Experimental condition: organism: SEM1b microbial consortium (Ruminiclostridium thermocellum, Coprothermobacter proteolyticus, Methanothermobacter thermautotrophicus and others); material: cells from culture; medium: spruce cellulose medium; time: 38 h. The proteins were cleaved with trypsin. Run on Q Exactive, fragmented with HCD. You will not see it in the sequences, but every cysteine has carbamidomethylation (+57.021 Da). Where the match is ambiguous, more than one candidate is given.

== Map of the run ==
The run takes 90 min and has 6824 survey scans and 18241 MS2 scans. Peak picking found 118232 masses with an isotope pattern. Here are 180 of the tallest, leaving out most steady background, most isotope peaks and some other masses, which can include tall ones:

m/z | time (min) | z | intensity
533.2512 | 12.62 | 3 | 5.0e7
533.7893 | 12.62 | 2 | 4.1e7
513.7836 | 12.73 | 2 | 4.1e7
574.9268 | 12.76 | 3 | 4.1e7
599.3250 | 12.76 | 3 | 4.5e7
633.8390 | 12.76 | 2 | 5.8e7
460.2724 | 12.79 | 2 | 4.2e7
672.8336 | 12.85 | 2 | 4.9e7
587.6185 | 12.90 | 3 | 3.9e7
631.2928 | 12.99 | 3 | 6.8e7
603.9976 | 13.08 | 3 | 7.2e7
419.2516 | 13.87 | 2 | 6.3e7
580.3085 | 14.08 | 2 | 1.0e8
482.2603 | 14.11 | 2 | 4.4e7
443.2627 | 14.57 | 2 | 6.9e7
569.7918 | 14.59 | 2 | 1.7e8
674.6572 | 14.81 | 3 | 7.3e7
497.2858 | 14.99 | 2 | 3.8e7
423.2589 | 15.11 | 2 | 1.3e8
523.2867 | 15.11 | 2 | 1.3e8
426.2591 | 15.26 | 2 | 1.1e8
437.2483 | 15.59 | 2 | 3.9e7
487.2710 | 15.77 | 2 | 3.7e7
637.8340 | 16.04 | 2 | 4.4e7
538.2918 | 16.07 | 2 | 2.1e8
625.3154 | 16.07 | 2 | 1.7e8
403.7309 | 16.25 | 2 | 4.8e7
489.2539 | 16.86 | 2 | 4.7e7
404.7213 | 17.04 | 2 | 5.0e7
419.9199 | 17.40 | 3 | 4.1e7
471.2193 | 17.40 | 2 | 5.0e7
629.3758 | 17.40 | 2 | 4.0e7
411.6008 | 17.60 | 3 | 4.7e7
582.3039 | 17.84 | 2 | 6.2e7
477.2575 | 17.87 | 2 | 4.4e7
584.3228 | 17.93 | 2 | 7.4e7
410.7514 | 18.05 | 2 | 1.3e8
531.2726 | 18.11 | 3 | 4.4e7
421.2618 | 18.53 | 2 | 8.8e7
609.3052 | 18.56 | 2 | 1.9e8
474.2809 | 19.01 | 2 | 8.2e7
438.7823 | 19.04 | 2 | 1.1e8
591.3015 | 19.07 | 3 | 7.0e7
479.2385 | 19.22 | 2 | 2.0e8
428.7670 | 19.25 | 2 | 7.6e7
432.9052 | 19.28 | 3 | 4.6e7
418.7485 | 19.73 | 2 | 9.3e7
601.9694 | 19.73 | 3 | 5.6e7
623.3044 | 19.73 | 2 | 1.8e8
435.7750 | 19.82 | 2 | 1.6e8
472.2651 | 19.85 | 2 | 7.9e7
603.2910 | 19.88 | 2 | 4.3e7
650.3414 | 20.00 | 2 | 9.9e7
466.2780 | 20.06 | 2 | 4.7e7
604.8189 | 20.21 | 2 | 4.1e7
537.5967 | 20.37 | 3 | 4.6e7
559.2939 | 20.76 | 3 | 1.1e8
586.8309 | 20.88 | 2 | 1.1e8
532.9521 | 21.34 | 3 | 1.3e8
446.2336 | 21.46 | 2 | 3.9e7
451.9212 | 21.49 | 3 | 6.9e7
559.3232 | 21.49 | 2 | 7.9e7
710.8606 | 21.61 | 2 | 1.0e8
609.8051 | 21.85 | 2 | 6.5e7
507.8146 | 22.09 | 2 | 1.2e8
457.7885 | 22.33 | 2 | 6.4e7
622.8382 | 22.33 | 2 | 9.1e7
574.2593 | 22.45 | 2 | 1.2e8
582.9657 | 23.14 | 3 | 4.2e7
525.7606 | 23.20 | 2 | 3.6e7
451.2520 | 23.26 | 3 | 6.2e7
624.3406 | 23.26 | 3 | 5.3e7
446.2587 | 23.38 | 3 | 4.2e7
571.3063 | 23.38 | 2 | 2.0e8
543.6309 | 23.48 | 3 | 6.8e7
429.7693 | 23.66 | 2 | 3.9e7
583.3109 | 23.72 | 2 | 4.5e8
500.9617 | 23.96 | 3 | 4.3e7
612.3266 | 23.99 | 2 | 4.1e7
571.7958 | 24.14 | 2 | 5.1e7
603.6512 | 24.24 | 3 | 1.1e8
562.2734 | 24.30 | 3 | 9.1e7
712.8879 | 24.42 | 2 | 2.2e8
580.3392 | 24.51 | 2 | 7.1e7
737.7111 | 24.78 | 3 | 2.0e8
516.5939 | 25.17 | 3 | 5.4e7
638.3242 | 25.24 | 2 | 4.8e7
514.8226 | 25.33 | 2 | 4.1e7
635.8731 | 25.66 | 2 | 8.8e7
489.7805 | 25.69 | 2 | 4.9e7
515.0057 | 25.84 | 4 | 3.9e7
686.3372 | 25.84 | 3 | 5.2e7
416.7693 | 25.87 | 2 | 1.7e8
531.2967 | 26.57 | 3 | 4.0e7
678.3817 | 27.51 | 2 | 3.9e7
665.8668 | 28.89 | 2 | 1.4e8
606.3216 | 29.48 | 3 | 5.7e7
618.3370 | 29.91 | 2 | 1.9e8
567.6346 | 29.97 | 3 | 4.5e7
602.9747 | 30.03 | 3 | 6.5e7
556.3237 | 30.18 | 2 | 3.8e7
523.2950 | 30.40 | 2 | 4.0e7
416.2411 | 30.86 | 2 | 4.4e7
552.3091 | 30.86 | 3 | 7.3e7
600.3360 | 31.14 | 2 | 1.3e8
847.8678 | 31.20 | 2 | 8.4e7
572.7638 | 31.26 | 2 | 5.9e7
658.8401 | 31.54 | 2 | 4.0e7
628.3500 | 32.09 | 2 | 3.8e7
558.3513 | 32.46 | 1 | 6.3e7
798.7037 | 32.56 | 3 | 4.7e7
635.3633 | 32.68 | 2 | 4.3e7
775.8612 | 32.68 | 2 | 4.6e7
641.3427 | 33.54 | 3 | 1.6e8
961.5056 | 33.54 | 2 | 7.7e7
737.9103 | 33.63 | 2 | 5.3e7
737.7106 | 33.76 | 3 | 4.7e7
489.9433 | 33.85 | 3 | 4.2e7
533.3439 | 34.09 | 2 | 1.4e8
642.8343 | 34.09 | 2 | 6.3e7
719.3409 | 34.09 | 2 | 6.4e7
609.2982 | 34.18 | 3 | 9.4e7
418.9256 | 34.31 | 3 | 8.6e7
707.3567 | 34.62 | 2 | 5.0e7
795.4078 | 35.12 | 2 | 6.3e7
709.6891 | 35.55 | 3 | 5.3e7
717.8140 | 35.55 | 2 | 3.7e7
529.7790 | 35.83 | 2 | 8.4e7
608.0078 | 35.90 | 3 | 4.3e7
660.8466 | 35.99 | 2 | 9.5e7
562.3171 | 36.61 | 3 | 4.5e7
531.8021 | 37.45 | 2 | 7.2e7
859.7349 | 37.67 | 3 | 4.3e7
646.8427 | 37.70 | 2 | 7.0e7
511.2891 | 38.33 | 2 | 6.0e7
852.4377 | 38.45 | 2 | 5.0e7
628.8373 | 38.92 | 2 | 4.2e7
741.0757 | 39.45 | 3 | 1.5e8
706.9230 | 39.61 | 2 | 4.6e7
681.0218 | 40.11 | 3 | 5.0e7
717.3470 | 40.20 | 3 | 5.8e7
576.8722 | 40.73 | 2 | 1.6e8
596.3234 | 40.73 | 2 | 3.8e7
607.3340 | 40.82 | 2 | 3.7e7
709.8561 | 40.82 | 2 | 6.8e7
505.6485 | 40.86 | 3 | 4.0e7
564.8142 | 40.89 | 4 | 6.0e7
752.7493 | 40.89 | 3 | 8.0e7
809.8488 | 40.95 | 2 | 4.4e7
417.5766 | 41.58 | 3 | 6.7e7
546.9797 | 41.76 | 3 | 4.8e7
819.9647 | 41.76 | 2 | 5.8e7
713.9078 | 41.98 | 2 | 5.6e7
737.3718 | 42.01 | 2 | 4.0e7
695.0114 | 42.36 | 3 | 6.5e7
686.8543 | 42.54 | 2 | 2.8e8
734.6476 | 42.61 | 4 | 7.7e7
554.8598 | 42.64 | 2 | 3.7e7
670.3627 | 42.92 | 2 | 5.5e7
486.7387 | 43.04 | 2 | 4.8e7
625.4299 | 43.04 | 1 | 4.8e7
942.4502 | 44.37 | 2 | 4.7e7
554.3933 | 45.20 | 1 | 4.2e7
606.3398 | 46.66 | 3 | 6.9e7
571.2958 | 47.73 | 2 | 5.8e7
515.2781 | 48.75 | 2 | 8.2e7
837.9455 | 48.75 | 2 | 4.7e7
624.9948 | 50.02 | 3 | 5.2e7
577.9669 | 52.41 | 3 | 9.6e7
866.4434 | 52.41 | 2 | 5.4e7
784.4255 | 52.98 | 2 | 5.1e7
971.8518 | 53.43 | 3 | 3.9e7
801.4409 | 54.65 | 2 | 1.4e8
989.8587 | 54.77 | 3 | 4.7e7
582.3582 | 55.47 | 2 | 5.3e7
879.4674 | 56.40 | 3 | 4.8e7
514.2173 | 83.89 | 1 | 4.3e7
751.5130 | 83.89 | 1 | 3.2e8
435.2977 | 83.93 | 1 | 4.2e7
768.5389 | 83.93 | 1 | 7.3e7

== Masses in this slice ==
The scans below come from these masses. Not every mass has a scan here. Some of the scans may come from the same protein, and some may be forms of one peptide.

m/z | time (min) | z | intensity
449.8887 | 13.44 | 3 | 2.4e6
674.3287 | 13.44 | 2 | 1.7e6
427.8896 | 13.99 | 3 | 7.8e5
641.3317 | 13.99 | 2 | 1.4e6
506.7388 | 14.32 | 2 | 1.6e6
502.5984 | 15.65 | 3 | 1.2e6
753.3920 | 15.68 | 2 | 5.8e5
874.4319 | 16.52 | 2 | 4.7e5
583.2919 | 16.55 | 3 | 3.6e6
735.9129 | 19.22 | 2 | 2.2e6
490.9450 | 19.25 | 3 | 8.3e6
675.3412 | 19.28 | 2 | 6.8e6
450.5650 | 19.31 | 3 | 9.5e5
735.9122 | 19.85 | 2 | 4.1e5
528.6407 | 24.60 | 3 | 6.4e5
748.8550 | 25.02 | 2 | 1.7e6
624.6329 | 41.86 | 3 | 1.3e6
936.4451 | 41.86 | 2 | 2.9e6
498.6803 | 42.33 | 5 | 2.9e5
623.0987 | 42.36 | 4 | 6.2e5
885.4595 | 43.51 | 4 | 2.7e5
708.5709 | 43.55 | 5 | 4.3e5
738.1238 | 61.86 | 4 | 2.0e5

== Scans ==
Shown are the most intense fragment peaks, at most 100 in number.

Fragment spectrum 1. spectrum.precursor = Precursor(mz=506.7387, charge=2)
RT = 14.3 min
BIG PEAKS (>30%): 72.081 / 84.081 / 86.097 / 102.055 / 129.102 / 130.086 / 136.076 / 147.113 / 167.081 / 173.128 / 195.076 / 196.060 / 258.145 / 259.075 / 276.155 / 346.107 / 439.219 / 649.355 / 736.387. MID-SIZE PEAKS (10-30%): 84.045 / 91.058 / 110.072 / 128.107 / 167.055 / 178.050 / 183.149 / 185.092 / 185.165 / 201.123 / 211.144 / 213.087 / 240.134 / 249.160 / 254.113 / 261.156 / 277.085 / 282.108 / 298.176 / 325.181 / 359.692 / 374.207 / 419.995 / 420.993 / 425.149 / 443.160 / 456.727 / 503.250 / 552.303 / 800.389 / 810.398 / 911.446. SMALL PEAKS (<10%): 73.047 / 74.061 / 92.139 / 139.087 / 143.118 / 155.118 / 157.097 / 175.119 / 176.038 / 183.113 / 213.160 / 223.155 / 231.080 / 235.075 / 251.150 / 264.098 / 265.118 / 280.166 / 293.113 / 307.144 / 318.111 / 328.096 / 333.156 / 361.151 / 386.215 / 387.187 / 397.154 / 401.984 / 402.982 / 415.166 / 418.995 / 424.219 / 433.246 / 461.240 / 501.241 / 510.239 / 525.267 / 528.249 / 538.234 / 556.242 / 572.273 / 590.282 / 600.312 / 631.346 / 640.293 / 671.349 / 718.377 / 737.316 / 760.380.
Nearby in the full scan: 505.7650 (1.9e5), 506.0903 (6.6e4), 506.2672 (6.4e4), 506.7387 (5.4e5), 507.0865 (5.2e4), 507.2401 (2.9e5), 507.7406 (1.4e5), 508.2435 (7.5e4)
Best candidate: EM(+15.99)SPLYEK (99%)
Source protein: Cysteine desulfurase IscS (iscS, A3DDC6, Acetivibrio thermocellus)
Peak assignments: 259.075 (b2-H2O), 147.113 (y1), 86.097 (L/I immonium), 649.355 (y5), 439.219 (y3), 736.387 (y6), 129.102 (y1-H2O), 136.076 (Y immonium), 84.081 (K-NH3 immonium), 276.155 (y2), 258.145 (y2-H2O), 130.086 (y1-NH3), 102.055 (a1), 346.107 (b3-H2O), 84.045 (E-H2O immonium), 213.087 (b2-CH4SO), 552.303 (y4), 325.181 (y5 2+), 298.176 (internal-SPL), 359.692 (y6-H2O 2+), 277.085 (b2), 443.160 (b4-H2O), 374.207 (internal-PLY), 503.250 (internal-PLYE), 280.166 (internal-SPL-H2O), 461.240 (internal-SPLY), 718.377 (y6-H2O), 631.346 (y5-H2O), 556.242 (b5-H2O), 737.316 (b6)

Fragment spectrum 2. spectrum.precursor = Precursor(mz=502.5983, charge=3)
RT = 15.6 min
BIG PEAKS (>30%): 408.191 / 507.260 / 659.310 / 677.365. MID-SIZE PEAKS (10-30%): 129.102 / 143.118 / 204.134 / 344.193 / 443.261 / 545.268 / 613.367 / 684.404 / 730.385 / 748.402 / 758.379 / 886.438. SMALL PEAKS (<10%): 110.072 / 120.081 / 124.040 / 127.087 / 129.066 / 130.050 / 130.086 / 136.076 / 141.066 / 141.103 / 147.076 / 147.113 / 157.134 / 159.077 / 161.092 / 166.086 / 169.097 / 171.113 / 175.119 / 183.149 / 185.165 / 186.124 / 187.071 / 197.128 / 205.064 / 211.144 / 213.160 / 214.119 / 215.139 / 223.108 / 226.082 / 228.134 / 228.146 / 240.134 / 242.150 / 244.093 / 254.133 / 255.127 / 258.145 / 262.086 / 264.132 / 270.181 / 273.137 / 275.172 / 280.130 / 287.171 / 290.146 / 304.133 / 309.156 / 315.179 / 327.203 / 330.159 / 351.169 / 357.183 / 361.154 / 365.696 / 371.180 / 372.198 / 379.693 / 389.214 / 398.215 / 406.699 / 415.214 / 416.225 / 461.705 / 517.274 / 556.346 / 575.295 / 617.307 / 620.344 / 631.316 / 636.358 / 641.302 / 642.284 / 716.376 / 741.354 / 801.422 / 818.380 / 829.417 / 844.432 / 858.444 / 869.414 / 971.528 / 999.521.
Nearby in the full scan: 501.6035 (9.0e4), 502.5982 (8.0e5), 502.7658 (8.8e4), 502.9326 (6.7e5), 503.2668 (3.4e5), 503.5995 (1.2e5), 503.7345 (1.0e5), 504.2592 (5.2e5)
Best candidate: RASTENVAGIVGM(+15.99)GK (99%)
Source protein: Cysteine desulfurase IscS (iscS, A3DDC6, Acetivibrio thermocellus)
Peak assignments: 659.310 (b6), 507.260 (y5), 677.365 (y7), 408.191 (y4), 545.268 (b5), 613.367 (y7-CH4SO), 886.438 (b9), 758.379 (b7), 443.261 (y5-CH4SO), 748.402 (y8), 344.193 (y4-CH4SO), 730.385 (a7), 143.118 (internal-VA-CO), 684.404 (y8-CH4SO), 129.102 (y1-H2O), 204.134 (y2), 416.225 (b4), 379.693 (b7 2+), 147.113 (y1), 186.124 (y2-H2O), 351.169 (y3), 171.113 (internal-VA), 631.316 (a6), 330.159 (b6 2+), 242.150 (internal-AGI), 620.344 (y6), 829.417 (b8), 287.171 (y3-CH4SO), 185.165 (internal-IV-CO), 264.132 (b5-H2O 2+), 398.215 (b4-H2O), 159.077 (internal-AS), 273.137 (b5 2+), 226.082 (internal-EN-H2O), 130.086 (y1-NH3), 141.066 (internal-AS-H2O), 642.284 (b6-NH3), 556.346 (y6-CH4SO), 869.414 (b9-NH3), 244.093 (internal-EN), 999.521 (b10), 858.444 (a9), 517.274 (a5), 371.180 (b7-NH3 2+), 254.133 (y5 2+), 129.066 (internal-AG), 315.179 (b3), 304.133 (internal-VGM(+15.99)), 801.422 (a8), 213.160 (internal-IV), 641.302 (b6-H2O), 971.528 (a10), 262.086 (internal-GM(+15.99)G), 205.064 (internal-GM(+15.99)), 228.146 (b2), 361.154 (internal-VGM(+15.99)G), 228.134 (internal-VAG), 415.214 (b8 2+), 270.181 (internal-GIV), 327.203 (internal-GIVG), 214.119 (internal-NV), 741.354 (b7-NH3), 406.699 (b8-NH3 2+)

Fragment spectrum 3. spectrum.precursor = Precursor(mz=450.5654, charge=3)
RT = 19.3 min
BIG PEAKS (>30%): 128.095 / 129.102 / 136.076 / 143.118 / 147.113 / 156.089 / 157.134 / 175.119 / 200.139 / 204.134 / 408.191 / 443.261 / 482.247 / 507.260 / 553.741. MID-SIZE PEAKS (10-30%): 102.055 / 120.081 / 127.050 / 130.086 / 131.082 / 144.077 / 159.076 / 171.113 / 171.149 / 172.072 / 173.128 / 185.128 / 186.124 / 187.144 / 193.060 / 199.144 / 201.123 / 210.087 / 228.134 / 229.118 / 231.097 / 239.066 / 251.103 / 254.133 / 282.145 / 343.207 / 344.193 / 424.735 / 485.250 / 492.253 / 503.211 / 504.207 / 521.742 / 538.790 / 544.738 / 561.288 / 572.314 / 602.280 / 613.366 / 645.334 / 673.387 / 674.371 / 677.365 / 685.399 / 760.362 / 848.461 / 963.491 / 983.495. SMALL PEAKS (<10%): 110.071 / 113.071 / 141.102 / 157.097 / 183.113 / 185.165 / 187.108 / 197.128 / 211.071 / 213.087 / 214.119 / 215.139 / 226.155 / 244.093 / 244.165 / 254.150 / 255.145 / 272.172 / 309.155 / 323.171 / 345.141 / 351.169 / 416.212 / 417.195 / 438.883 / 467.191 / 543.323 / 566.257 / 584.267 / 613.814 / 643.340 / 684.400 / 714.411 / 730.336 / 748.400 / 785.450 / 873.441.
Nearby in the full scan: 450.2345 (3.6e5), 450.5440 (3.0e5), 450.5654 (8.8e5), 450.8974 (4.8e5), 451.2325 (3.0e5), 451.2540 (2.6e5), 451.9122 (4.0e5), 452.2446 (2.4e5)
Against scan 2, the neutral mass is about 156.10 Da lighter. The peaks in common include that scan's y1, y2, y3, y4, y5, y5 2+, y7 and y8. Moved by the same mass: scan 2's b3 to 159.076 (b2 here), b6 to 503.211 (b5 here), b7 to 602.280 (b6 here), b9 to 730.336 (b8 here).
Best candidate: ASTENVAGIVGM(+15.99)GK (99%)
Source protein: Cysteine desulfurase IscS (iscS, A3DDC6, Acetivibrio thermocellus)
Peak assignments: 204.134 (y2), 129.102 (y1-H2O), 408.191 (y4), 507.260 (y5), 443.261 (y5-CH4SO), 147.113 (y1), 613.366 (y7-CH4SO), 677.365 (y7), 344.193 (y4-CH4SO), 186.124 (y2-H2O), 102.055 (E immonium), 131.082 (a2), 159.076 (b2), 130.086 (y1-NH3), 228.134 (internal-VAG), 254.133 (y5 2+), 503.211 (b5), 602.280 (b6), 730.336 (b8), 345.141 (internal-TEN), 684.400 (y8-CH4SO), 748.400 (y8), 351.169 (y3), 187.108 (y2-NH3), 584.267 (b6-H2O)

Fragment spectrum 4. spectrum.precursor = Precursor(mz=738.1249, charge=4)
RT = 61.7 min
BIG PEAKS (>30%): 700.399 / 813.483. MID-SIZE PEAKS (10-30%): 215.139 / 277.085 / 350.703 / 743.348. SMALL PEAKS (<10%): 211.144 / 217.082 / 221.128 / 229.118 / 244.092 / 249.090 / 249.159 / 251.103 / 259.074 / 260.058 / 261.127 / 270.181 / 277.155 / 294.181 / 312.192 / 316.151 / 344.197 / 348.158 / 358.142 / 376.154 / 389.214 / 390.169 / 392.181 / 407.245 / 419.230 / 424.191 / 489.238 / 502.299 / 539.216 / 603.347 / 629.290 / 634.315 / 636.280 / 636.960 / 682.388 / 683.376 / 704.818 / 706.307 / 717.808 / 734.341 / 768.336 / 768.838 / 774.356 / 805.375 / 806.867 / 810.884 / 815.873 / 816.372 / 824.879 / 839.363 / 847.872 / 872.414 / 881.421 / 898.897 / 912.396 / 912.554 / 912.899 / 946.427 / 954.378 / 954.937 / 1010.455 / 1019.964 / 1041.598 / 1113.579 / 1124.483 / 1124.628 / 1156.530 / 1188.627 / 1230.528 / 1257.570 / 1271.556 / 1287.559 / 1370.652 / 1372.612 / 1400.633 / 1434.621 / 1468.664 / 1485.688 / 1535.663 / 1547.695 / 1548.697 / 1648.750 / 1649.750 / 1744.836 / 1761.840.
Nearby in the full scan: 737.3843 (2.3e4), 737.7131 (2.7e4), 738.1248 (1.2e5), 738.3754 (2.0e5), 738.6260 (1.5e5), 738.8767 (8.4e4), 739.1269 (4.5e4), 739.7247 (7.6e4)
Best candidate: LTFGIENTHEDIDYLM(+15.99)EVLPTIVDR (99%)
Source protein: Cysteine desulfurase IscS (iscS, A3DDC6, Acetivibrio thermocellus)
Peak assignments: 700.399 (y6), 813.483 (y7), 350.703 (y6 2+), 277.085 (internal-M(+15.99)E), 215.139 (b2), 743.348 (b13 2+), 603.347 (y5), 1041.598 (y9), 824.879 (b14 2+), 912.554 (y8), 1649.750 (b14 iso1), 259.074 (internal-M(+15.99)E-H2O), 390.169 (internal-LM(+15.99)E), 1485.688 (b13), 502.299 (y4), 1648.750 (b14), 816.372 (b14-NH3 2+), 682.388 (y6-H2O), 815.873 (b14-H2O 2+), 261.127 (internal-LM(+15.99)), 389.214 (y3), 419.230 (b4), 249.090 (internal-M(+15.99)E-CO), 376.154 (internal-M(+15.99)EV), 1761.840 (b15), 344.197 (b3-H2O), 1370.652 (b12), 1188.627 (y10), 407.245 (y7 2+), 881.421 (b15 2+), 683.376 (y6-NH3), 392.181 (internal-IDY), 294.181 (internal-LPT-H2O), 954.937 (b16 2+), 629.290 (b11 2+), 872.414 (b15-H2O 2+), 312.192 (internal-LPT), 249.159 (internal-YL-CO), 211.144 (internal-LP), 424.191 (internal-YLM(+15.99)), 1257.570 (b11), 946.427 (b16-NH3 2+), 489.238 (internal-LM(+15.99)EV), 734.341 (b13-H2O 2+), 539.216 (internal-DYLM(+15.99)), 229.118 (internal-DI), 277.155 (internal-YL), 1124.628 (y10-CH4SO), 1010.455 (b17-H2O 2+), 358.142 (internal-M(+15.99)EV-H2O), 1468.664 (b13-NH3), 244.092 (internal-EN)

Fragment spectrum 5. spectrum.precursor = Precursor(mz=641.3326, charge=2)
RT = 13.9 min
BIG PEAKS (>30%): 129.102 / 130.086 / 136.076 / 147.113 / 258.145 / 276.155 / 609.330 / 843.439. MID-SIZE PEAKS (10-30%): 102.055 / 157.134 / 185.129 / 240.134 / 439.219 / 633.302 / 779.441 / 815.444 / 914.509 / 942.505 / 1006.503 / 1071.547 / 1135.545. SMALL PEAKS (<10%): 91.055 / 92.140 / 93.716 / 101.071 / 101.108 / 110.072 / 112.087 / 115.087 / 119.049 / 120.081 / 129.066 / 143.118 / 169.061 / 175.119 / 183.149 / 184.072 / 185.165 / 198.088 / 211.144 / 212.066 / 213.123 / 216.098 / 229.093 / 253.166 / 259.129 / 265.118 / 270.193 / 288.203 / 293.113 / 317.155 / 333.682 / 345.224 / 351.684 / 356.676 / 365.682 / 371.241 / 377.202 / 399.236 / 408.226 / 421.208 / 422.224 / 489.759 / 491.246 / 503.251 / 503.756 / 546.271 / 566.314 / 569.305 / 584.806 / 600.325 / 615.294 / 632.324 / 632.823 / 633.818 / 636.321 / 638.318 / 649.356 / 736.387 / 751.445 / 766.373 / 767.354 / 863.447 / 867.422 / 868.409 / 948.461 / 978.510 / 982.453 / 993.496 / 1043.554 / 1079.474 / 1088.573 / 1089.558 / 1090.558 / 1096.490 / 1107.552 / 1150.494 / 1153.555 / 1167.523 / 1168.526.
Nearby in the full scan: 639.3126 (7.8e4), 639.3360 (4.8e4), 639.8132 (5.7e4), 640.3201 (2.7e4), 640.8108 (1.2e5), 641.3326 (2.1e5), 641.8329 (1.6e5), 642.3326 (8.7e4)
Against scan 1, the neutral mass is about 269.19 Da heavier. Shared peaks include scan 1's y1, y2, y3, y5 and y6. Moved by the same mass: that scan's b2 to 546.271 (b4 here), b6 to 1006.503 (b8 here).
Best candidate: LREM(+15.99)SPLYEK (99%)
Source protein: Cysteine desulfurase IscS (iscS, A3DDC6, Acetivibrio thermocellus)
Peak assignments: 609.330 (precursor-CH4SO 2+), 136.076 (Y immonium), 147.113 (y1), 129.102 (y1-H2O), 258.145 (y2-H2O), 843.439 (b7), 130.086 (y1-NH3), 276.155 (y2), 779.441 (b7-CH4SO), 1006.503 (b8), 439.219 (y3), 942.505 (b8-CH4SO), 1071.547 (b9-CH4SO), 102.055 (E immonium), 1135.545 (b9), 815.444 (a7), 633.302 (b5), 365.682 (b6 2+), 293.113 (internal-YE), 978.510 (a8), 253.166 (b2-NH3), 356.676 (b6-H2O 2+), 265.118 (internal-YE-CO), 632.823 (precursor-H2O 2+ iso1), 649.356 (y5), 569.305 (b5-CH4SO), 1107.552 (a9), 270.193 (b2), 211.144 (internal-PL), 101.108 (K immonium), 632.324 (precursor-H2O 2+), 317.155 (b5 2+), 546.271 (b4), 371.241 (a3), 615.294 (b5-H2O), 183.149 (internal-PL-CO), 503.756 (b8 2+), 399.236 (b3), 422.224 (b7 2+), 259.129 (y2-NH3), 736.387 (y6), 421.208 (y3-H2O), 948.461 (y8-CH4SO), 503.251 (internal-PLYE), 112.087 (R-NH3 immonium)

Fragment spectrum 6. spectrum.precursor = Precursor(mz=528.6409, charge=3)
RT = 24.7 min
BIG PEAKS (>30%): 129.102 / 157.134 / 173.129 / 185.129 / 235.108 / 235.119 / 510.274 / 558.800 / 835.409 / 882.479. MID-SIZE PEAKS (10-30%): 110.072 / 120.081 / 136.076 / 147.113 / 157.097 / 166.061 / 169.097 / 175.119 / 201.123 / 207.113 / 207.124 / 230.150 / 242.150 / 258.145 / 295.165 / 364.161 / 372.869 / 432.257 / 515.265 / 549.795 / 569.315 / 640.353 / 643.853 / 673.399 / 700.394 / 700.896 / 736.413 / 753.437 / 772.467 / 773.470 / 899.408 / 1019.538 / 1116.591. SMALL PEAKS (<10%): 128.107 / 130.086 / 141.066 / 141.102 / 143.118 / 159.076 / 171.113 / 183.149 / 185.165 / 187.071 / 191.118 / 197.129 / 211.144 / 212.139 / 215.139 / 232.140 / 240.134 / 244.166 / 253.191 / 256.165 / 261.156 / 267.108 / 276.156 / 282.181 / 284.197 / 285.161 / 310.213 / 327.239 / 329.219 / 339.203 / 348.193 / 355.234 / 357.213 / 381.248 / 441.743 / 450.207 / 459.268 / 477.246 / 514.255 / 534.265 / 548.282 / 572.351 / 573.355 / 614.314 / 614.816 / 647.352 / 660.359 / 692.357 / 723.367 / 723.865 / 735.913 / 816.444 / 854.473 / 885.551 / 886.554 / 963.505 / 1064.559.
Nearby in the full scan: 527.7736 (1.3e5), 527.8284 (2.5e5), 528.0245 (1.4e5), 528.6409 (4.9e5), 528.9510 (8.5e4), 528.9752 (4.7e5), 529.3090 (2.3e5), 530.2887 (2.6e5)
Best candidate: LAIGLPHEIAHGSLR (99%)
Source protein: Cysteine desulfurase IscS (iscS, A3DDC6, Acetivibrio thermocellus)
Peak assignments: 558.800 (y10 2+), 157.134 (a2), 185.129 (b2), 882.479 (y8), 510.274 (y9 2+), 753.437 (y7), 1116.591 (y10), 640.353 (y6), 643.853 (y12 2+), 110.072 (H immonium), 242.150 (internal-AIG), 700.896 (y13 2+ iso1), 569.315 (y5), 700.394 (y13 2+), 432.257 (y4), 1019.538 (y9), 175.119 (y1), 364.161 (internal-PHE), 258.145 (internal-GSL), 549.795 (y10-H2O 2+), 736.413 (y7-NH3), 355.234 (b4), 327.239 (a4), 284.197 (internal-IGL), 477.246 (internal-LPHE), 735.913 (y14 2+), 548.282 (internal-PHEIA), 441.743 (y8 2+), 285.161 (y5 2+), 381.248 (internal-IGLP), 240.134 (internal-GSL-H2O), 276.156 (y5-H2O 2+)

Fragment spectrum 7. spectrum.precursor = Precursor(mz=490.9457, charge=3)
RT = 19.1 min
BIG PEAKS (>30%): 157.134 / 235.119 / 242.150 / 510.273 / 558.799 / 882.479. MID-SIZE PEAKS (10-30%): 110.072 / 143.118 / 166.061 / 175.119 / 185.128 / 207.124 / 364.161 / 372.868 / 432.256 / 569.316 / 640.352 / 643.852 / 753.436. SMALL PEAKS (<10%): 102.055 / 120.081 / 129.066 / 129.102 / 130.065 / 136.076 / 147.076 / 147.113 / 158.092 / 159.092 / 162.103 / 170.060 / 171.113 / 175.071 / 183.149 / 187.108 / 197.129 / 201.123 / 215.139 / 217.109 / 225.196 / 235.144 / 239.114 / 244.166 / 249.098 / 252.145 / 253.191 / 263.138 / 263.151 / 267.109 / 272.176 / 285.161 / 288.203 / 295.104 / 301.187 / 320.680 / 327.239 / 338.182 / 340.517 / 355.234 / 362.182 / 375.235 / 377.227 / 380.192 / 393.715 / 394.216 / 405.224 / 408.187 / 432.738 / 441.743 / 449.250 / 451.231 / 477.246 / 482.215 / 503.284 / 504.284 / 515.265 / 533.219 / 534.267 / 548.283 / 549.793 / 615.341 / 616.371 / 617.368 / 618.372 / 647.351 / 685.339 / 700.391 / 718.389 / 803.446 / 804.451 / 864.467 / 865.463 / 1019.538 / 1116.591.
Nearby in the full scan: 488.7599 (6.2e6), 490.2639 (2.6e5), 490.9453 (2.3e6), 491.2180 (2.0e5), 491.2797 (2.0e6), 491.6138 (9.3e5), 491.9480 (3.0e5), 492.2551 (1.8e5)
Compared with scan 6, the neutral mass is about 113.09 Da lighter. Shared peaks include scan 6's y8, y8 2+, y9, y9 2+, y10, y10 2+, y12 2+ and y13 2+. Moved by the same mass: scan 6's b4 to 242.150 (b3 here).
Best candidate: AIGLPHEIAHGSLR (99%)
Source protein: Cysteine desulfurase IscS (iscS, A3DDC6, Acetivibrio thermocellus)
Peak assignments: 157.134 (a2), 558.799 (y10 2+), 235.119 (internal-PH), 242.150 (b3), 882.479 (y8), 510.273 (y9 2+), 185.128 (b2), 753.436 (y7), 110.072 (H immonium), 640.352 (y6), 143.118 (internal-IG-CO), 643.852 (y12 2+), 432.256 (y4), 569.316 (y5), 364.161 (internal-PHE), 207.124 (internal-PH-CO), 175.119 (y1), 1019.538 (y9), 267.109 (internal-HE), 327.239 (a4), 549.793 (y10-H2O 2+), 285.161 (y5 2+), 171.113 (internal-IG), 477.246 (internal-LPHE), 441.743 (y8 2+), 1116.591 (y10), 548.283 (internal-PHEIA), 102.055 (E immonium), 239.114 (internal-HE-CO), 405.224 (internal-GLPH), 865.463 (y8-H2O iso1), 451.231 (internal-HEIA), 864.467 (y8-H2O), 249.098 (internal-HE-H2O), 380.192 (internal-HEI), 432.738 (y8-H2O 2+), 685.339 (internal-PHEIAH), 375.235 (y3), 362.182 (internal-HEI-H2O), 320.680 (y6 2+), 201.123 (internal-SL), 718.389 (b7), 288.203 (y2), 158.092 (y1-NH3), 615.341 (y11 2+), 700.391 (y13 2+), 355.234 (b4)

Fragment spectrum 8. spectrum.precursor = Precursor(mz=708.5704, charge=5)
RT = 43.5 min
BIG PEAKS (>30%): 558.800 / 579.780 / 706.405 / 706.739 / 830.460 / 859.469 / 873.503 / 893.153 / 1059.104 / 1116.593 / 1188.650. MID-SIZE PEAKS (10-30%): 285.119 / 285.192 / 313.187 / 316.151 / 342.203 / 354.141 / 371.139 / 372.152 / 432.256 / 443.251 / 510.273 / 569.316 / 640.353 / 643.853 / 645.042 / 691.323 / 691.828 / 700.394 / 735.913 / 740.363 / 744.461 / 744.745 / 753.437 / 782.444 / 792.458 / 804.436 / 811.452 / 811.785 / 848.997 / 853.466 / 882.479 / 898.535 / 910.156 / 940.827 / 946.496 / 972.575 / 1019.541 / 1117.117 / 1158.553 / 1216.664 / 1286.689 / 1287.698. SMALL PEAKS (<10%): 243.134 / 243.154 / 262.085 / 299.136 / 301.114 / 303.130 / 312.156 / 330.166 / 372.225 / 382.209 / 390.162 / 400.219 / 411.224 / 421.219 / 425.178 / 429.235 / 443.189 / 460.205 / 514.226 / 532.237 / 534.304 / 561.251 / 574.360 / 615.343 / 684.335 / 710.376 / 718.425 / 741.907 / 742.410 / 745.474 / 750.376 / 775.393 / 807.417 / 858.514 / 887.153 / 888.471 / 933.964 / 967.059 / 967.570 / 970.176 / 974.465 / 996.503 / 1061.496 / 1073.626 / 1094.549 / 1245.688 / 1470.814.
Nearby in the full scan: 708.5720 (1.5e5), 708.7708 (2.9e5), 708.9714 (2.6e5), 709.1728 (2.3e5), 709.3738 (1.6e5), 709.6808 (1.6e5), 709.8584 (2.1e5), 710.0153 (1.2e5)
Compared with scan 6, the neutral mass is about 1954.91 Da heavier. Recurring here: scan 6's y8, y9, y9 2+, y10, y10 2+, y12 2+, y13 2+ and y14 2+.
Best candidate: GIAASSGSACTSGSLDPSHVLLAIGLPHEIAHGSLR (99%)
Source protein: Cysteine desulfurase IscS (iscS, A3DDC6, Acetivibrio thermocellus)
Peak assignments: 558.800 (y10 2+), 1116.593 (y10), 706.739 (y20 3+ iso1), 859.469 (y25 3+), 830.460 (y24 3+), 1059.104 (y20 2+), 706.405 (y20 3+), 893.153 (y26 3+), 643.853 (y12 2+), 735.913 (y14 2+), 848.997 (y16 2+), 700.394 (y13 2+), 640.353 (y6), 753.437 (y7), 882.479 (y8), 1019.541 (y9), 744.745 (y21 3+), 946.496 (y27 3+), 313.187 (b4), 792.458 (y15 2+), 569.316 (y5), 510.273 (y9 2+), 811.785 (y23 3+ iso1), 1287.698 (y12 iso1), 898.535 (y17 2+), 432.256 (y4), 645.042 (y18 3+), 782.444 (y22 3+), 316.151 (internal-SLD), 285.192 (a4), 1286.689 (y12), 811.452 (y23 3+), 400.219 (b5), 615.343 (y11 2+), 372.225 (a5), 303.130 (internal-ASSG), 243.134 (internal-EI), 1470.814 (y14), 684.335 (b9-H2O), 534.304 (internal-PSHVL), 421.219 (internal-PSHV), 262.085 (internal-CT), 970.176 (y28 3+), 967.059 (y18 2+), 382.209 (b5-H2O)

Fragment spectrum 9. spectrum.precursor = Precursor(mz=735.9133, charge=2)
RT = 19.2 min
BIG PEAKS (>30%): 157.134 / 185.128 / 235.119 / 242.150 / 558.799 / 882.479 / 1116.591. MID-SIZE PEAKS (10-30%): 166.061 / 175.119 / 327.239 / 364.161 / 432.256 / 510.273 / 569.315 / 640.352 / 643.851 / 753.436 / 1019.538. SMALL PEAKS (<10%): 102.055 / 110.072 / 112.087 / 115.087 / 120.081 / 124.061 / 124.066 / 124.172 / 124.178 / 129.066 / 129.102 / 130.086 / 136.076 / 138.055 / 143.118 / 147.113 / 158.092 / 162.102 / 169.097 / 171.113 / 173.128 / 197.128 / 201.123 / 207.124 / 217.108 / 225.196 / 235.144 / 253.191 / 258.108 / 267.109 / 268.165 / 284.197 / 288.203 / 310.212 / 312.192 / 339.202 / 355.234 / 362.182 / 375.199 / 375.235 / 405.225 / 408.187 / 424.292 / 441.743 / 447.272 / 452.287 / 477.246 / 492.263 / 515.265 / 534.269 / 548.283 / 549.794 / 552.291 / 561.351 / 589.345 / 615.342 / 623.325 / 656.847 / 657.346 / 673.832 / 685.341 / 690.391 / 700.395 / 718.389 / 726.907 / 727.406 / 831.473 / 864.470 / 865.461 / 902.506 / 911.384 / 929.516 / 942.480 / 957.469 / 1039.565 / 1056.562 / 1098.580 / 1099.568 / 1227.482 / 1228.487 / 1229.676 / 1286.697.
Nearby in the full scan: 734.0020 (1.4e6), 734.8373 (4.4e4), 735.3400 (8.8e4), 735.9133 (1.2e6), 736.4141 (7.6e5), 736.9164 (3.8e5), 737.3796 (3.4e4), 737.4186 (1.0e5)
The same neutral mass as scan 7, at another charge and at about the same time. Recurring here: that scan's y8 2+, y9, y9 2+, y10, y10 2+, y11 2+, y12 2+ and y13 2+.
Best candidate: AIGLPHEIAHGSLR (99%)
Source protein: Cysteine desulfurase IscS (iscS, A3DDC6, Acetivibrio thermocellus)
Peak assignments: 1116.591 (y10), 558.799 (y10 2+), 242.150 (b3), 235.119 (internal-PH), 882.479 (y8), 185.128 (b2), 157.134 (a2), 510.273 (y9 2+), 753.436 (y7), 327.239 (a4), 640.352 (y6), 1019.538 (y9), 175.119 (y1), 569.315 (y5), 643.851 (y12 2+), 432.256 (y4), 364.161 (internal-PHE), 110.072 (H immonium), 718.389 (b7), 143.118 (internal-IG-CO), 549.794 (y10-H2O 2+), 207.124 (internal-PH-CO), 1286.697 (y12), 355.234 (b4), 1099.568 (y10-NH3), 477.246 (internal-LPHE), 548.283 (internal-PHEIA), 267.109 (internal-HE), 589.345 (b6), 615.342 (y11 2+), 685.341 (internal-PHEIAH), 727.406 (precursor-NH3 2+), 700.395 (y13 2+), 424.292 (a5), 375.235 (y3), 864.470 (y8-H2O), 831.473 (b8), 1098.580 (y10-H2O), 288.203 (y2), 171.113 (internal-IG), 561.351 (a6), 284.197 (internal-IGL), 158.092 (y1-NH3), 902.506 (b9), 268.165 (internal-GLP), 441.743 (y8 2+), 865.461 (y8-NH3), 690.391 (a7), 623.325 (y6-NH3), 173.128 (internal-SL-CO), 726.907 (precursor-H2O 2+), 201.123 (internal-SL), 1229.676 (y11), 1039.565 (b10), 102.055 (E immonium), 552.291 (y5-NH3), 112.087 (R-NH3 immonium), 405.225 (internal-GLPH), 452.287 (b5)

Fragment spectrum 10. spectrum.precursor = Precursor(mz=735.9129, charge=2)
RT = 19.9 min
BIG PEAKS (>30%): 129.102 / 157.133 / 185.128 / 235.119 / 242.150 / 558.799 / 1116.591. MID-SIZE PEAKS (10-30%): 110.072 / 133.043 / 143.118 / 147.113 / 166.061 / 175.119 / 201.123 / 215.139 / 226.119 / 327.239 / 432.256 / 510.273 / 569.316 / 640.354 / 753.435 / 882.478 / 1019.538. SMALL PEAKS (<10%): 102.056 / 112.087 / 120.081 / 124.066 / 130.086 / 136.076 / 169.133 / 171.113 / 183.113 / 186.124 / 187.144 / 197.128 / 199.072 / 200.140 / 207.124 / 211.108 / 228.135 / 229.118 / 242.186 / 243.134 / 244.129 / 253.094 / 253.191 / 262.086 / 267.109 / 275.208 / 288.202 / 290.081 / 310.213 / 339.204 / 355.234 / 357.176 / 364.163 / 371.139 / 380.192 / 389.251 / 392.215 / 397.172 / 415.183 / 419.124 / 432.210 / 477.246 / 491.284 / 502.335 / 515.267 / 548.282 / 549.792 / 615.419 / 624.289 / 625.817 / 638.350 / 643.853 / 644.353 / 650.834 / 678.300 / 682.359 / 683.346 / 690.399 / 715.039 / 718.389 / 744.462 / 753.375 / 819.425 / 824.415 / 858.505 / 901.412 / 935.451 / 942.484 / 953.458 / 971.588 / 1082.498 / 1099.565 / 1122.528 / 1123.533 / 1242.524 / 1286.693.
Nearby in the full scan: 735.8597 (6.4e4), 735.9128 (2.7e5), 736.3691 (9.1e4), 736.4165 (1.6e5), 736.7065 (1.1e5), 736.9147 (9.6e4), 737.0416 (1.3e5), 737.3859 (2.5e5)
Same precursor as scan 9. The peaks in common include that scan's y7, y8, y9, y9 2+, y10, y10 2+, y12 and y12 2+.
Best candidate: AIGLPHEIAHGSLR (99%)
Source protein: Cysteine desulfurase IscS (iscS, A3DDC6, Acetivibrio thermocellus)
Peak assignments: 242.150 (b3), 1116.591 (y10), 558.799 (y10 2+), 235.119 (internal-PH), 185.128 (b2), 157.133 (a2), 882.478 (y8), 510.273 (y9 2+), 110.072 (H immonium), 327.239 (a4), 753.435 (y7), 175.119 (y1), 640.354 (y6), 569.316 (y5), 201.123 (internal-SL), 1019.538 (y9), 215.139 (internal-EI-CO), 432.256 (y4), 143.118 (internal-IG-CO), 644.353 (y12 2+ iso1), 643.853 (y12 2+), 364.163 (internal-PHE), 549.792 (y10-H2O 2+), 207.124 (internal-PH-CO), 1286.693 (y12), 718.389 (b7), 267.109 (internal-HE), 183.113 (internal-SL-H2O), 355.234 (b4), 1099.565 (y10-NH3), 102.056 (E immonium), 171.113 (internal-IG), 243.134 (internal-EI), 548.282 (internal-PHEIA), 380.192 (internal-HEI), 112.087 (R-NH3 immonium), 477.246 (internal-LPHE), 288.202 (y2)

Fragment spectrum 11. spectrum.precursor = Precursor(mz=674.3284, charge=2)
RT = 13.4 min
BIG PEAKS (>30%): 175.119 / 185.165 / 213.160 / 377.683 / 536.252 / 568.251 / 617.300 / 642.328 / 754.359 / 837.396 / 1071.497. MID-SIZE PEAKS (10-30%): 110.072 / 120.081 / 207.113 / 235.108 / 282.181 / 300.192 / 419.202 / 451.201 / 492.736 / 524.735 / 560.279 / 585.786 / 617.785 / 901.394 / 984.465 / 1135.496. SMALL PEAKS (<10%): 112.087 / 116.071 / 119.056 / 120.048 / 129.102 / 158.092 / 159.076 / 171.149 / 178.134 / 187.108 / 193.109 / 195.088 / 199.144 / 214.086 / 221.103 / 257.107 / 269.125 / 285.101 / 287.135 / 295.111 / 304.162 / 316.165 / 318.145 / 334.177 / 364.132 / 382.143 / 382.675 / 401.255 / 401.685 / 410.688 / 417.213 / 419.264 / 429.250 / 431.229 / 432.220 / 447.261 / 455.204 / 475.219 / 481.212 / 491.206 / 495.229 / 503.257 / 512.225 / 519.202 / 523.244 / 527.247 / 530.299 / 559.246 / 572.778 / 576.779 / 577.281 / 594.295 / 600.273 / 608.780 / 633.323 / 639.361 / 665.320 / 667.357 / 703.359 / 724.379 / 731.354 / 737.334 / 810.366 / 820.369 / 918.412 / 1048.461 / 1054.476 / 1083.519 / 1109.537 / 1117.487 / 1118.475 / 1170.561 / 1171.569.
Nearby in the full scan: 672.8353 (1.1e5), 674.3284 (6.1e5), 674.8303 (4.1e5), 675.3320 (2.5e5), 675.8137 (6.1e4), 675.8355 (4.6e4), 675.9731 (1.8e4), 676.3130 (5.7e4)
Best candidate: IVSFM(+15.99)HGGAQER (99%)
Source protein: Cysteine desulfurase IscS (iscS, A3DDC6, Acetivibrio thermocellus)
Peak assignments: 185.165 (a2), 617.300 (y6), 754.359 (y7), 536.252 (y10-CH4SO 2+), 642.328 (precursor-CH4SO 2+), 568.251 (y10 2+), 213.160 (b2), 1071.497 (y10-CH4SO), 377.683 (y7 2+), 175.119 (y1), 837.396 (y8-CH4SO), 300.192 (b3), 1135.496 (y10), 110.072 (H immonium), 560.279 (y5), 451.201 (y8 2+), 585.786 (y11-CH4SO 2+), 419.202 (y8-CH4SO 2+), 901.394 (y8), 282.181 (b3-H2O), 617.785 (y11 2+), 524.735 (y9 2+), 207.113 (internal-SF-CO), 492.736 (y9-CH4SO 2+), 984.465 (y9-CH4SO), 120.081 (F immonium), 235.108 (internal-SF), 382.143 (internal-SFM(+15.99)), 429.250 (b4-H2O), 187.108 (internal-VS), 1048.461 (y9), 304.162 (y2), 503.257 (y4), 432.220 (y3), 703.359 (a6), 316.165 (internal-VSF-H2O), 737.334 (y7-NH3), 665.320 (precursor-H2O 2+), 559.246 (y10-H2O 2+), 731.354 (b6), 419.264 (a4), 481.212 (internal-VSFM(+15.99)), 600.273 (y6-NH3), 285.101 (internal-M(+15.99)H), 530.299 (b5-CH4SO), 295.111 (internal-FM(+15.99)), 447.261 (b4), 158.092 (y1-NH3), 1118.475 (y10-NH3), 608.780 (y11-H2O 2+), 667.357 (b6-CH4SO), 594.295 (b5), 724.379 (b7-CH4SO), 1117.487 (y10-H2O), 195.088 (internal-HG), 112.087 (R-NH3 immonium), 287.135 (y2-NH3), 257.107 (internal-M(+15.99)H-CO), 334.177 (internal-VSF), 364.132 (internal-SFM(+15.99)-H2O), 1171.569 (y11-CH4SO iso1), 1170.561 (y11-CH4SO), 519.202 (internal-SFM(+15.99)H), 1109.537 (b11-CH4SO)

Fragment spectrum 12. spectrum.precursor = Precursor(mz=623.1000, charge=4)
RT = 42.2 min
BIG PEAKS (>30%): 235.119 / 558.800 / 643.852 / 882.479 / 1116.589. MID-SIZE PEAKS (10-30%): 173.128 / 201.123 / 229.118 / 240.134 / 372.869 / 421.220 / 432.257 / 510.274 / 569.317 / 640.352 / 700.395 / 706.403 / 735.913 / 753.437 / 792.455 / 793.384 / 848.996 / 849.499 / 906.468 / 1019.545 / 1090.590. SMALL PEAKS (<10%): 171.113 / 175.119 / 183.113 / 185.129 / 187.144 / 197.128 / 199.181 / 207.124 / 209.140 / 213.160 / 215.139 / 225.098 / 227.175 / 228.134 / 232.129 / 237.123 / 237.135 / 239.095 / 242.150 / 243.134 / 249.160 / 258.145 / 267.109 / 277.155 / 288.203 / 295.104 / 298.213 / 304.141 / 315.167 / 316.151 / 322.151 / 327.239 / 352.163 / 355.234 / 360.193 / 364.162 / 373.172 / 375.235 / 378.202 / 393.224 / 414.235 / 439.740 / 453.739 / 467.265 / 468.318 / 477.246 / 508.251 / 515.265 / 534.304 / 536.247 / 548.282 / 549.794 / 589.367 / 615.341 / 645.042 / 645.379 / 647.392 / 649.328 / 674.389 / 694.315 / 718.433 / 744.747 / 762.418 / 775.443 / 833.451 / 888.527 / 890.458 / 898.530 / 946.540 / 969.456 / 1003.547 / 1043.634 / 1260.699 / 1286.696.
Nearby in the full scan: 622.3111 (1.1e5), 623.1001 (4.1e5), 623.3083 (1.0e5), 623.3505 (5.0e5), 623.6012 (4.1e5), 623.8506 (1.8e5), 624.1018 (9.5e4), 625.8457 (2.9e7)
Against scan 6, the neutral mass is about 905.47 Da heavier. Recurring here: scan 6's y5, y6, y7, y8, y10, y10 2+, y12 2+ and y13 2+. Shifted by that mass: scan 6's b2 to 1090.590 (b11 here), b4 to 1260.699 (b13 here).
Best candidate: GSLDPSHVLLAIGLPHEIAHGSLR (99%)
Source protein: Cysteine desulfurase IscS (iscS, A3DDC6, Acetivibrio thermocellus)
Peak assignments: 558.800 (y10 2+), 1116.589 (y10), 235.119 (internal-PH), 882.479 (y8), 643.852 (y12 2+), 753.437 (y7), 640.352 (y6), 700.395 (y13 2+), 849.499 (y16 2+ iso1), 240.134 (b3-H2O), 735.913 (b15 2+), 1019.545 (b10), 201.123 (internal-SL), 848.996 (y16 2+), 173.128 (internal-SL-CO), 706.403 (y20 3+), 1090.590 (b11), 432.257 (y4), 569.317 (y5), 792.455 (y15 2+), 421.220 (internal-PSHV), 229.118 (internal-LD), 372.869 (y10 3+), 793.384 (b8), 906.468 (b9), 242.150 (internal-AIG), 215.139 (internal-EI-CO), 175.119 (y1), 322.151 (internal-PSH), 534.304 (internal-PSHVL), 364.162 (internal-PHE), 898.530 (y17 2+), 645.379 (y18 3+ iso1), 744.747 (y21 3+), 355.234 (internal-LAIG), 1286.696 (y12), 375.235 (y3), 304.141 (internal-PSH-H2O), 185.129 (internal-LA), 373.172 (b4), 207.124 (internal-PH-CO), 549.794 (y10-H2O 2+), 647.392 (internal-PSHVLL), 615.341 (y11 2+), 225.098 (internal-SH), 258.145 (b3), 243.134 (internal-EI), 645.042 (y18 3+), 1260.699 (b13), 171.113 (internal-IG), 237.135 (internal-HV), 477.246 (internal-LPHE), 227.175 (internal-LL), 453.739 (b9 2+), 316.151 (internal-SLD), 183.113 (internal-SL-H2O), 213.160 (internal-VL), 548.282 (internal-PHEIA), 267.109 (internal-HE), 199.181 (internal-LL-CO), 209.140 (internal-HV-CO), 298.213 (internal-LLA), 288.203 (y2), 467.265 (y13 3+), 694.315 (b7)

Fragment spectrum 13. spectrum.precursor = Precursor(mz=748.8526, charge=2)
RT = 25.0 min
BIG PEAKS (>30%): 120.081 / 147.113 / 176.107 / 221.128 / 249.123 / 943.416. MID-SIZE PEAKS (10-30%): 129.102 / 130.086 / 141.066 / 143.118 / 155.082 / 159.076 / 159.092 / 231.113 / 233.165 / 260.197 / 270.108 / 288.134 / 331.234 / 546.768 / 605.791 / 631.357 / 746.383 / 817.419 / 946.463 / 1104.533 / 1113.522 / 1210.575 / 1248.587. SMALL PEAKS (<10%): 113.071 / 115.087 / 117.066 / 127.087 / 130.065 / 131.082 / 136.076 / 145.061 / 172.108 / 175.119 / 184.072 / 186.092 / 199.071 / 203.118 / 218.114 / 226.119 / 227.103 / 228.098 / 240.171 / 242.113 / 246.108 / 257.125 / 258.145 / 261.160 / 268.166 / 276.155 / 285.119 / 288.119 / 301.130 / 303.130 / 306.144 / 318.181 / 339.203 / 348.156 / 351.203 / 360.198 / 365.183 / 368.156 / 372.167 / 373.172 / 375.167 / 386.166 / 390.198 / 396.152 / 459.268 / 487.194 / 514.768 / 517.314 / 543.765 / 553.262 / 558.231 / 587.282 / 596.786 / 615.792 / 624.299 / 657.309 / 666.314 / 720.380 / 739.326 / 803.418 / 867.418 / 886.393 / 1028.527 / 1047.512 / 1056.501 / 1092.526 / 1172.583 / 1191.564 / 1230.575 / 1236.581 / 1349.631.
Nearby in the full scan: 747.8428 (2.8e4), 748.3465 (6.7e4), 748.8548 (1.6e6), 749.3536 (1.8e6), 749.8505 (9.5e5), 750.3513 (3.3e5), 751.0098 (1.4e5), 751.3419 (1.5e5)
Best candidate: FTGSGTEADNWAIK (90%)
Source protein: Cysteine desulfurase IscS (iscS, A3DDC6, Acetivibrio thermocellus)
Peak assignments: 120.081 (F immonium), 221.128 (a2), 249.123 (b2), 147.113 (y1), 1248.587 (y12), 817.419 (y7), 288.134 (b3-H2O), 946.463 (y8), 231.113 (b2-H2O), 1104.533 (y10), 159.076 (internal-TG), 129.102 (y1-H2O), 260.197 (y2), 331.234 (y3), 130.086 (y1-NH3), 141.066 (internal-TG-H2O), 270.108 (internal-GTE-H2O), 746.383 (y6), 631.357 (y5), 159.092 (W immonium), 1191.564 (y11), 1047.512 (y9), 517.314 (y4), 145.061 (internal-GS), 131.082 (internal-TG-CO), 587.282 (y11-H2O 2+), 228.098 (internal-TGS-H2O), 246.108 (internal-TGS), 1230.575 (y12-H2O), 487.194 (internal-ADNW), 615.792 (y12-H2O 2+), 303.130 (internal-TGSG), 666.314 (y13-H2O 2+), 1349.631 (y13), 543.765 (y10-H2O 2+), 306.144 (b3), 375.167 (b4-H2O), 372.167 (internal-NWA), 301.130 (internal-NW), 117.066 (internal-GS-CO), 288.119 (internal-GTE)

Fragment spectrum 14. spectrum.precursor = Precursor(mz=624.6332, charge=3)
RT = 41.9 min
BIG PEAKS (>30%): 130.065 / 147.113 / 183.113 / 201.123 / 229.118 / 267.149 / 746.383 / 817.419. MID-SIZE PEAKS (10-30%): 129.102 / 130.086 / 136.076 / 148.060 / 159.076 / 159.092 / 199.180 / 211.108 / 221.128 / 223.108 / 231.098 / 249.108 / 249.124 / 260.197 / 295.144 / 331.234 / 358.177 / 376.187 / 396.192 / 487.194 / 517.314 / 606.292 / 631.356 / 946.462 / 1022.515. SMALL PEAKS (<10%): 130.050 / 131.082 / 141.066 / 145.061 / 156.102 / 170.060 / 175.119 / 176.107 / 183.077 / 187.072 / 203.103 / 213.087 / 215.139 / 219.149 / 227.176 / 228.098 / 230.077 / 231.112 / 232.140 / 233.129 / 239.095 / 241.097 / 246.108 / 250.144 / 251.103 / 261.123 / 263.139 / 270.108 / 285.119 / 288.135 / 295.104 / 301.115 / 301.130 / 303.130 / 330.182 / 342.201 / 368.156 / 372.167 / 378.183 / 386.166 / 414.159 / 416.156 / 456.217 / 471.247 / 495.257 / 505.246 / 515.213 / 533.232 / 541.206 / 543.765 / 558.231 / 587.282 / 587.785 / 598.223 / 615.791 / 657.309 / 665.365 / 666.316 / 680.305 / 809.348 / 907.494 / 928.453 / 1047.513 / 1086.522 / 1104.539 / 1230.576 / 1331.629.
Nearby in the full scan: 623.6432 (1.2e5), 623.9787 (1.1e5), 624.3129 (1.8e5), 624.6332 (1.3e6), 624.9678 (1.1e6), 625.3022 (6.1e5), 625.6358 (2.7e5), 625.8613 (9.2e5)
Compared with scan 13, the neutral mass is about 375.19 Da heavier. Recurring here: scan 13's y3, y4, y5, y6, y7, y8, y9 and y10.
Best candidate: EVFFTGSGTEADNWAIK (99%)
Source protein: Cysteine desulfurase IscS (iscS, A3DDC6, Acetivibrio thermocellus)
Peak assignments: 201.123 (a2), 817.419 (y7), 229.118 (b2), 147.113 (y1), 267.149 (internal-FF-CO), 746.383 (y6), 358.177 (b3-H2O), 331.234 (y3), 946.462 (y8), 260.197 (y2), 631.356 (y5), 129.102 (y1-H2O), 159.092 (W immonium), 130.086 (y1-NH3), 211.108 (b2-H2O), 295.144 (internal-FF), 376.187 (b3), 249.124 (internal-FT), 487.194 (internal-ADNW), 517.314 (y4), 159.076 (internal-TG), 221.128 (internal-FT-CO), 606.292 (b5-H2O), 231.098 (internal-TE), 396.192 (internal-FFT), 228.098 (internal-TGS-H2O), 416.156 (internal-DNW), 928.453 (y8-H2O), 505.246 (b4-H2O), 203.103 (internal-TE-CO), 1086.522 (y10-H2O), 1230.576 (y12-H2O), 543.765 (y10-H2O 2+), 213.087 (internal-TE-H2O), 372.167 (internal-NWA), 301.115 (internal-ADN), 231.112 (internal-FT-H2O), 246.108 (internal-TGS), 378.183 (internal-FFT-H2O), 1047.513 (y9), 666.316 (y13-H2O 2+), 187.072 (internal-AD), 1104.539 (y10), 141.066 (internal-TG-H2O), 230.077 (internal-DN), 303.130 (internal-TGSG), 587.785 (y11-H2O 2+ iso1), 615.791 (y12-H2O 2+), 131.082 (internal-TG-CO), 301.130 (internal-NW), 145.061 (internal-GS), 495.257 (internal-VFFT), 587.282 (y11-H2O 2+), 1331.629 (y13-H2O)

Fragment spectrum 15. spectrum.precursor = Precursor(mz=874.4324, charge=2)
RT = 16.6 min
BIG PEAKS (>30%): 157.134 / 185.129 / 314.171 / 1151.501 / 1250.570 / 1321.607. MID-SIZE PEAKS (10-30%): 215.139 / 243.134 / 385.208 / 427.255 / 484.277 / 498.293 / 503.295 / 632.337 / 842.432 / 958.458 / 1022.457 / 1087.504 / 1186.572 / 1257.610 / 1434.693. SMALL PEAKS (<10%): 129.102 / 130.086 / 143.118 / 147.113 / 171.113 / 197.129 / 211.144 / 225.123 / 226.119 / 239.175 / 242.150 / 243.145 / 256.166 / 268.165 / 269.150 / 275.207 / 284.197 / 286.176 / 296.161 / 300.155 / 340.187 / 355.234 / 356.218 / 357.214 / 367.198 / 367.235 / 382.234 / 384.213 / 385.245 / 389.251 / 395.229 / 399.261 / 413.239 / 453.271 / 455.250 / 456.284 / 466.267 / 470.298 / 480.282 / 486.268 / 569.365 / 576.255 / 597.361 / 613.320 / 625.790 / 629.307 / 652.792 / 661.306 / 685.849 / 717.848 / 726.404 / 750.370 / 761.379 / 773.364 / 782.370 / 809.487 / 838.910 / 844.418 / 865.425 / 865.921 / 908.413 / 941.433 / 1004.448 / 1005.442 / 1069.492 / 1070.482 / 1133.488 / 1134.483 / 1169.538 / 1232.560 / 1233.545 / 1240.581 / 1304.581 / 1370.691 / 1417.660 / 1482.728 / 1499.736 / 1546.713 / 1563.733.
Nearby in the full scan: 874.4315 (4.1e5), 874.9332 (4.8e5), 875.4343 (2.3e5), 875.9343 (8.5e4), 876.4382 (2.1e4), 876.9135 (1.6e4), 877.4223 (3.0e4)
Best candidate: AIELAVENM(+15.99)EENNKK (99%)
Source protein: Cysteine desulfurase IscS (iscS, A3DDC6, Acetivibrio thermocellus)
Peak assignments: 314.171 (b3), 185.129 (b2), 157.134 (a2), 1151.501 (y9), 1250.570 (y10), 1321.607 (y11), 427.255 (b4), 1186.572 (y10-CH4SO), 498.293 (b5), 1022.457 (y8), 1087.504 (y9-CH4SO), 1257.610 (y11-CH4SO), 243.134 (internal-IE), 503.295 (y4), 1434.693 (y12), 215.139 (internal-IE-CO), 842.432 (precursor-CH4SO 2+), 958.458 (y8-CH4SO), 632.337 (y5), 717.848 (y12 2+), 470.298 (a5), 147.113 (y1), 1134.483 (y9-NH3), 661.306 (y11 2+), 296.161 (b3-H2O), 908.413 (y7), 625.790 (y10 2+), 761.379 (y6), 1304.581 (y11-NH3), 597.361 (b6), 389.251 (y3), 1370.691 (y12-CH4SO), 129.102 (y1-H2O), 782.370 (y13 2+), 1233.545 (y10-NH3), 275.207 (y2), 1563.733 (y13), 399.261 (a4), 1133.488 (y9-H2O), 844.418 (y7-CH4SO), 685.849 (y12-CH4SO 2+), 750.370 (y13-CH4SO 2+), 1499.736 (y13-CH4SO), 413.239 (internal-ELAV), 130.086 (y1-NH3), 773.364 (y13-H2O 2+), 356.218 (internal-IEL), 225.123 (internal-IE-H2O), 171.113 (internal-AV), 576.255 (y9 2+), 1232.560 (y10-H2O), 143.118 (internal-AV-CO), 486.268 (y4-NH3), 865.921 (precursor-NH3 2+), 1546.713 (y13-NH3), 629.307 (y11-CH4SO 2+), 726.404 (b7), 1417.660 (y12-NH3), 480.282 (b5-H2O), 286.176 (a3), 284.197 (internal-LAV), 865.425 (precursor-H2O 2+), 569.365 (a6), 838.910 (y14 2+), 652.792 (y11-NH3 2+), 243.145 (internal-NK), 300.155 (internal-AVE), 1004.448 (y8-H2O)

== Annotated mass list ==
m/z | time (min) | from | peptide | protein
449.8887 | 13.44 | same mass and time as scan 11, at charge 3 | IVSFM(+15.99)HGGAQER | iscS
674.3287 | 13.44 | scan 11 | IVSFM(+15.99)HGGAQER | iscS
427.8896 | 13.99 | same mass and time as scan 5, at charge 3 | LREM(+15.99)SPLYEK | iscS
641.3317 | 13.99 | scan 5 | LREM(+15.99)SPLYEK | iscS
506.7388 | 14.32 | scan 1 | EM(+15.99)SPLYEK | iscS
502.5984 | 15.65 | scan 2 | RASTENVAGIVGM(+15.99)GK | iscS
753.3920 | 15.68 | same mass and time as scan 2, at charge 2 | RASTENVAGIVGM(+15.99)GK | iscS
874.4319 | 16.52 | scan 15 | AIELAVENM(+15.99)EENNKK | iscS
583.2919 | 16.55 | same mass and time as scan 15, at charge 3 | AIELAVENM(+15.99)EENNKK | iscS
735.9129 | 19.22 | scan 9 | AIGLPHEIAHGSLR | iscS
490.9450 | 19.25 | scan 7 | AIGLPHEIAHGSLR | iscS
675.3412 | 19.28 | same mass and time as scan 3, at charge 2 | ASTENVAGIVGM(+15.99)GK | iscS
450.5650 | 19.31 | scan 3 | ASTENVAGIVGM(+15.99)GK | iscS
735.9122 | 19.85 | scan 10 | AIGLPHEIAHGSLR | iscS
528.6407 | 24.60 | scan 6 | LAIGLPHEIAHGSLR | iscS
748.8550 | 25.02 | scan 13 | FTGSGTEADNWAIK | iscS
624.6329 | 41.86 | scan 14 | EVFFTGSGTEADNWAIK | iscS
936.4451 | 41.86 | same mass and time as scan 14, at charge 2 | EVFFTGSGTEADNWAIK | iscS
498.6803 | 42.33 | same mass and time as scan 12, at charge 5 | GSLDPSHVLLAIGLPHEIAHGSLR | iscS
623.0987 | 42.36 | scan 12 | GSLDPSHVLLAIGLPHEIAHGSLR | iscS
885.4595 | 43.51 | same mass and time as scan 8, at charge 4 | GIAASSGSACTSGSLDPSHVLLAIGLPHEIAHGSLR | iscS
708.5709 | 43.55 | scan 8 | GIAASSGSACTSGSLDPSHVLLAIGLPHEIAHGSLR | iscS
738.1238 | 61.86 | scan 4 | LTFGIENTHEDIDYLM(+15.99)EVLPTIVDR | iscS

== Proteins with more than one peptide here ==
- Scans 1, 2, 3, 4, 5, 6, 7, 8, 9, 10, 11, 12, 13, 14 and 15: 13 peptides of Cysteine desulfurase IscS (iscS, A3DDC6, Acetivibrio thermocellus). These scans cover residues 67-83, 223-234, 237-266 and 319-389 of its 394 residues.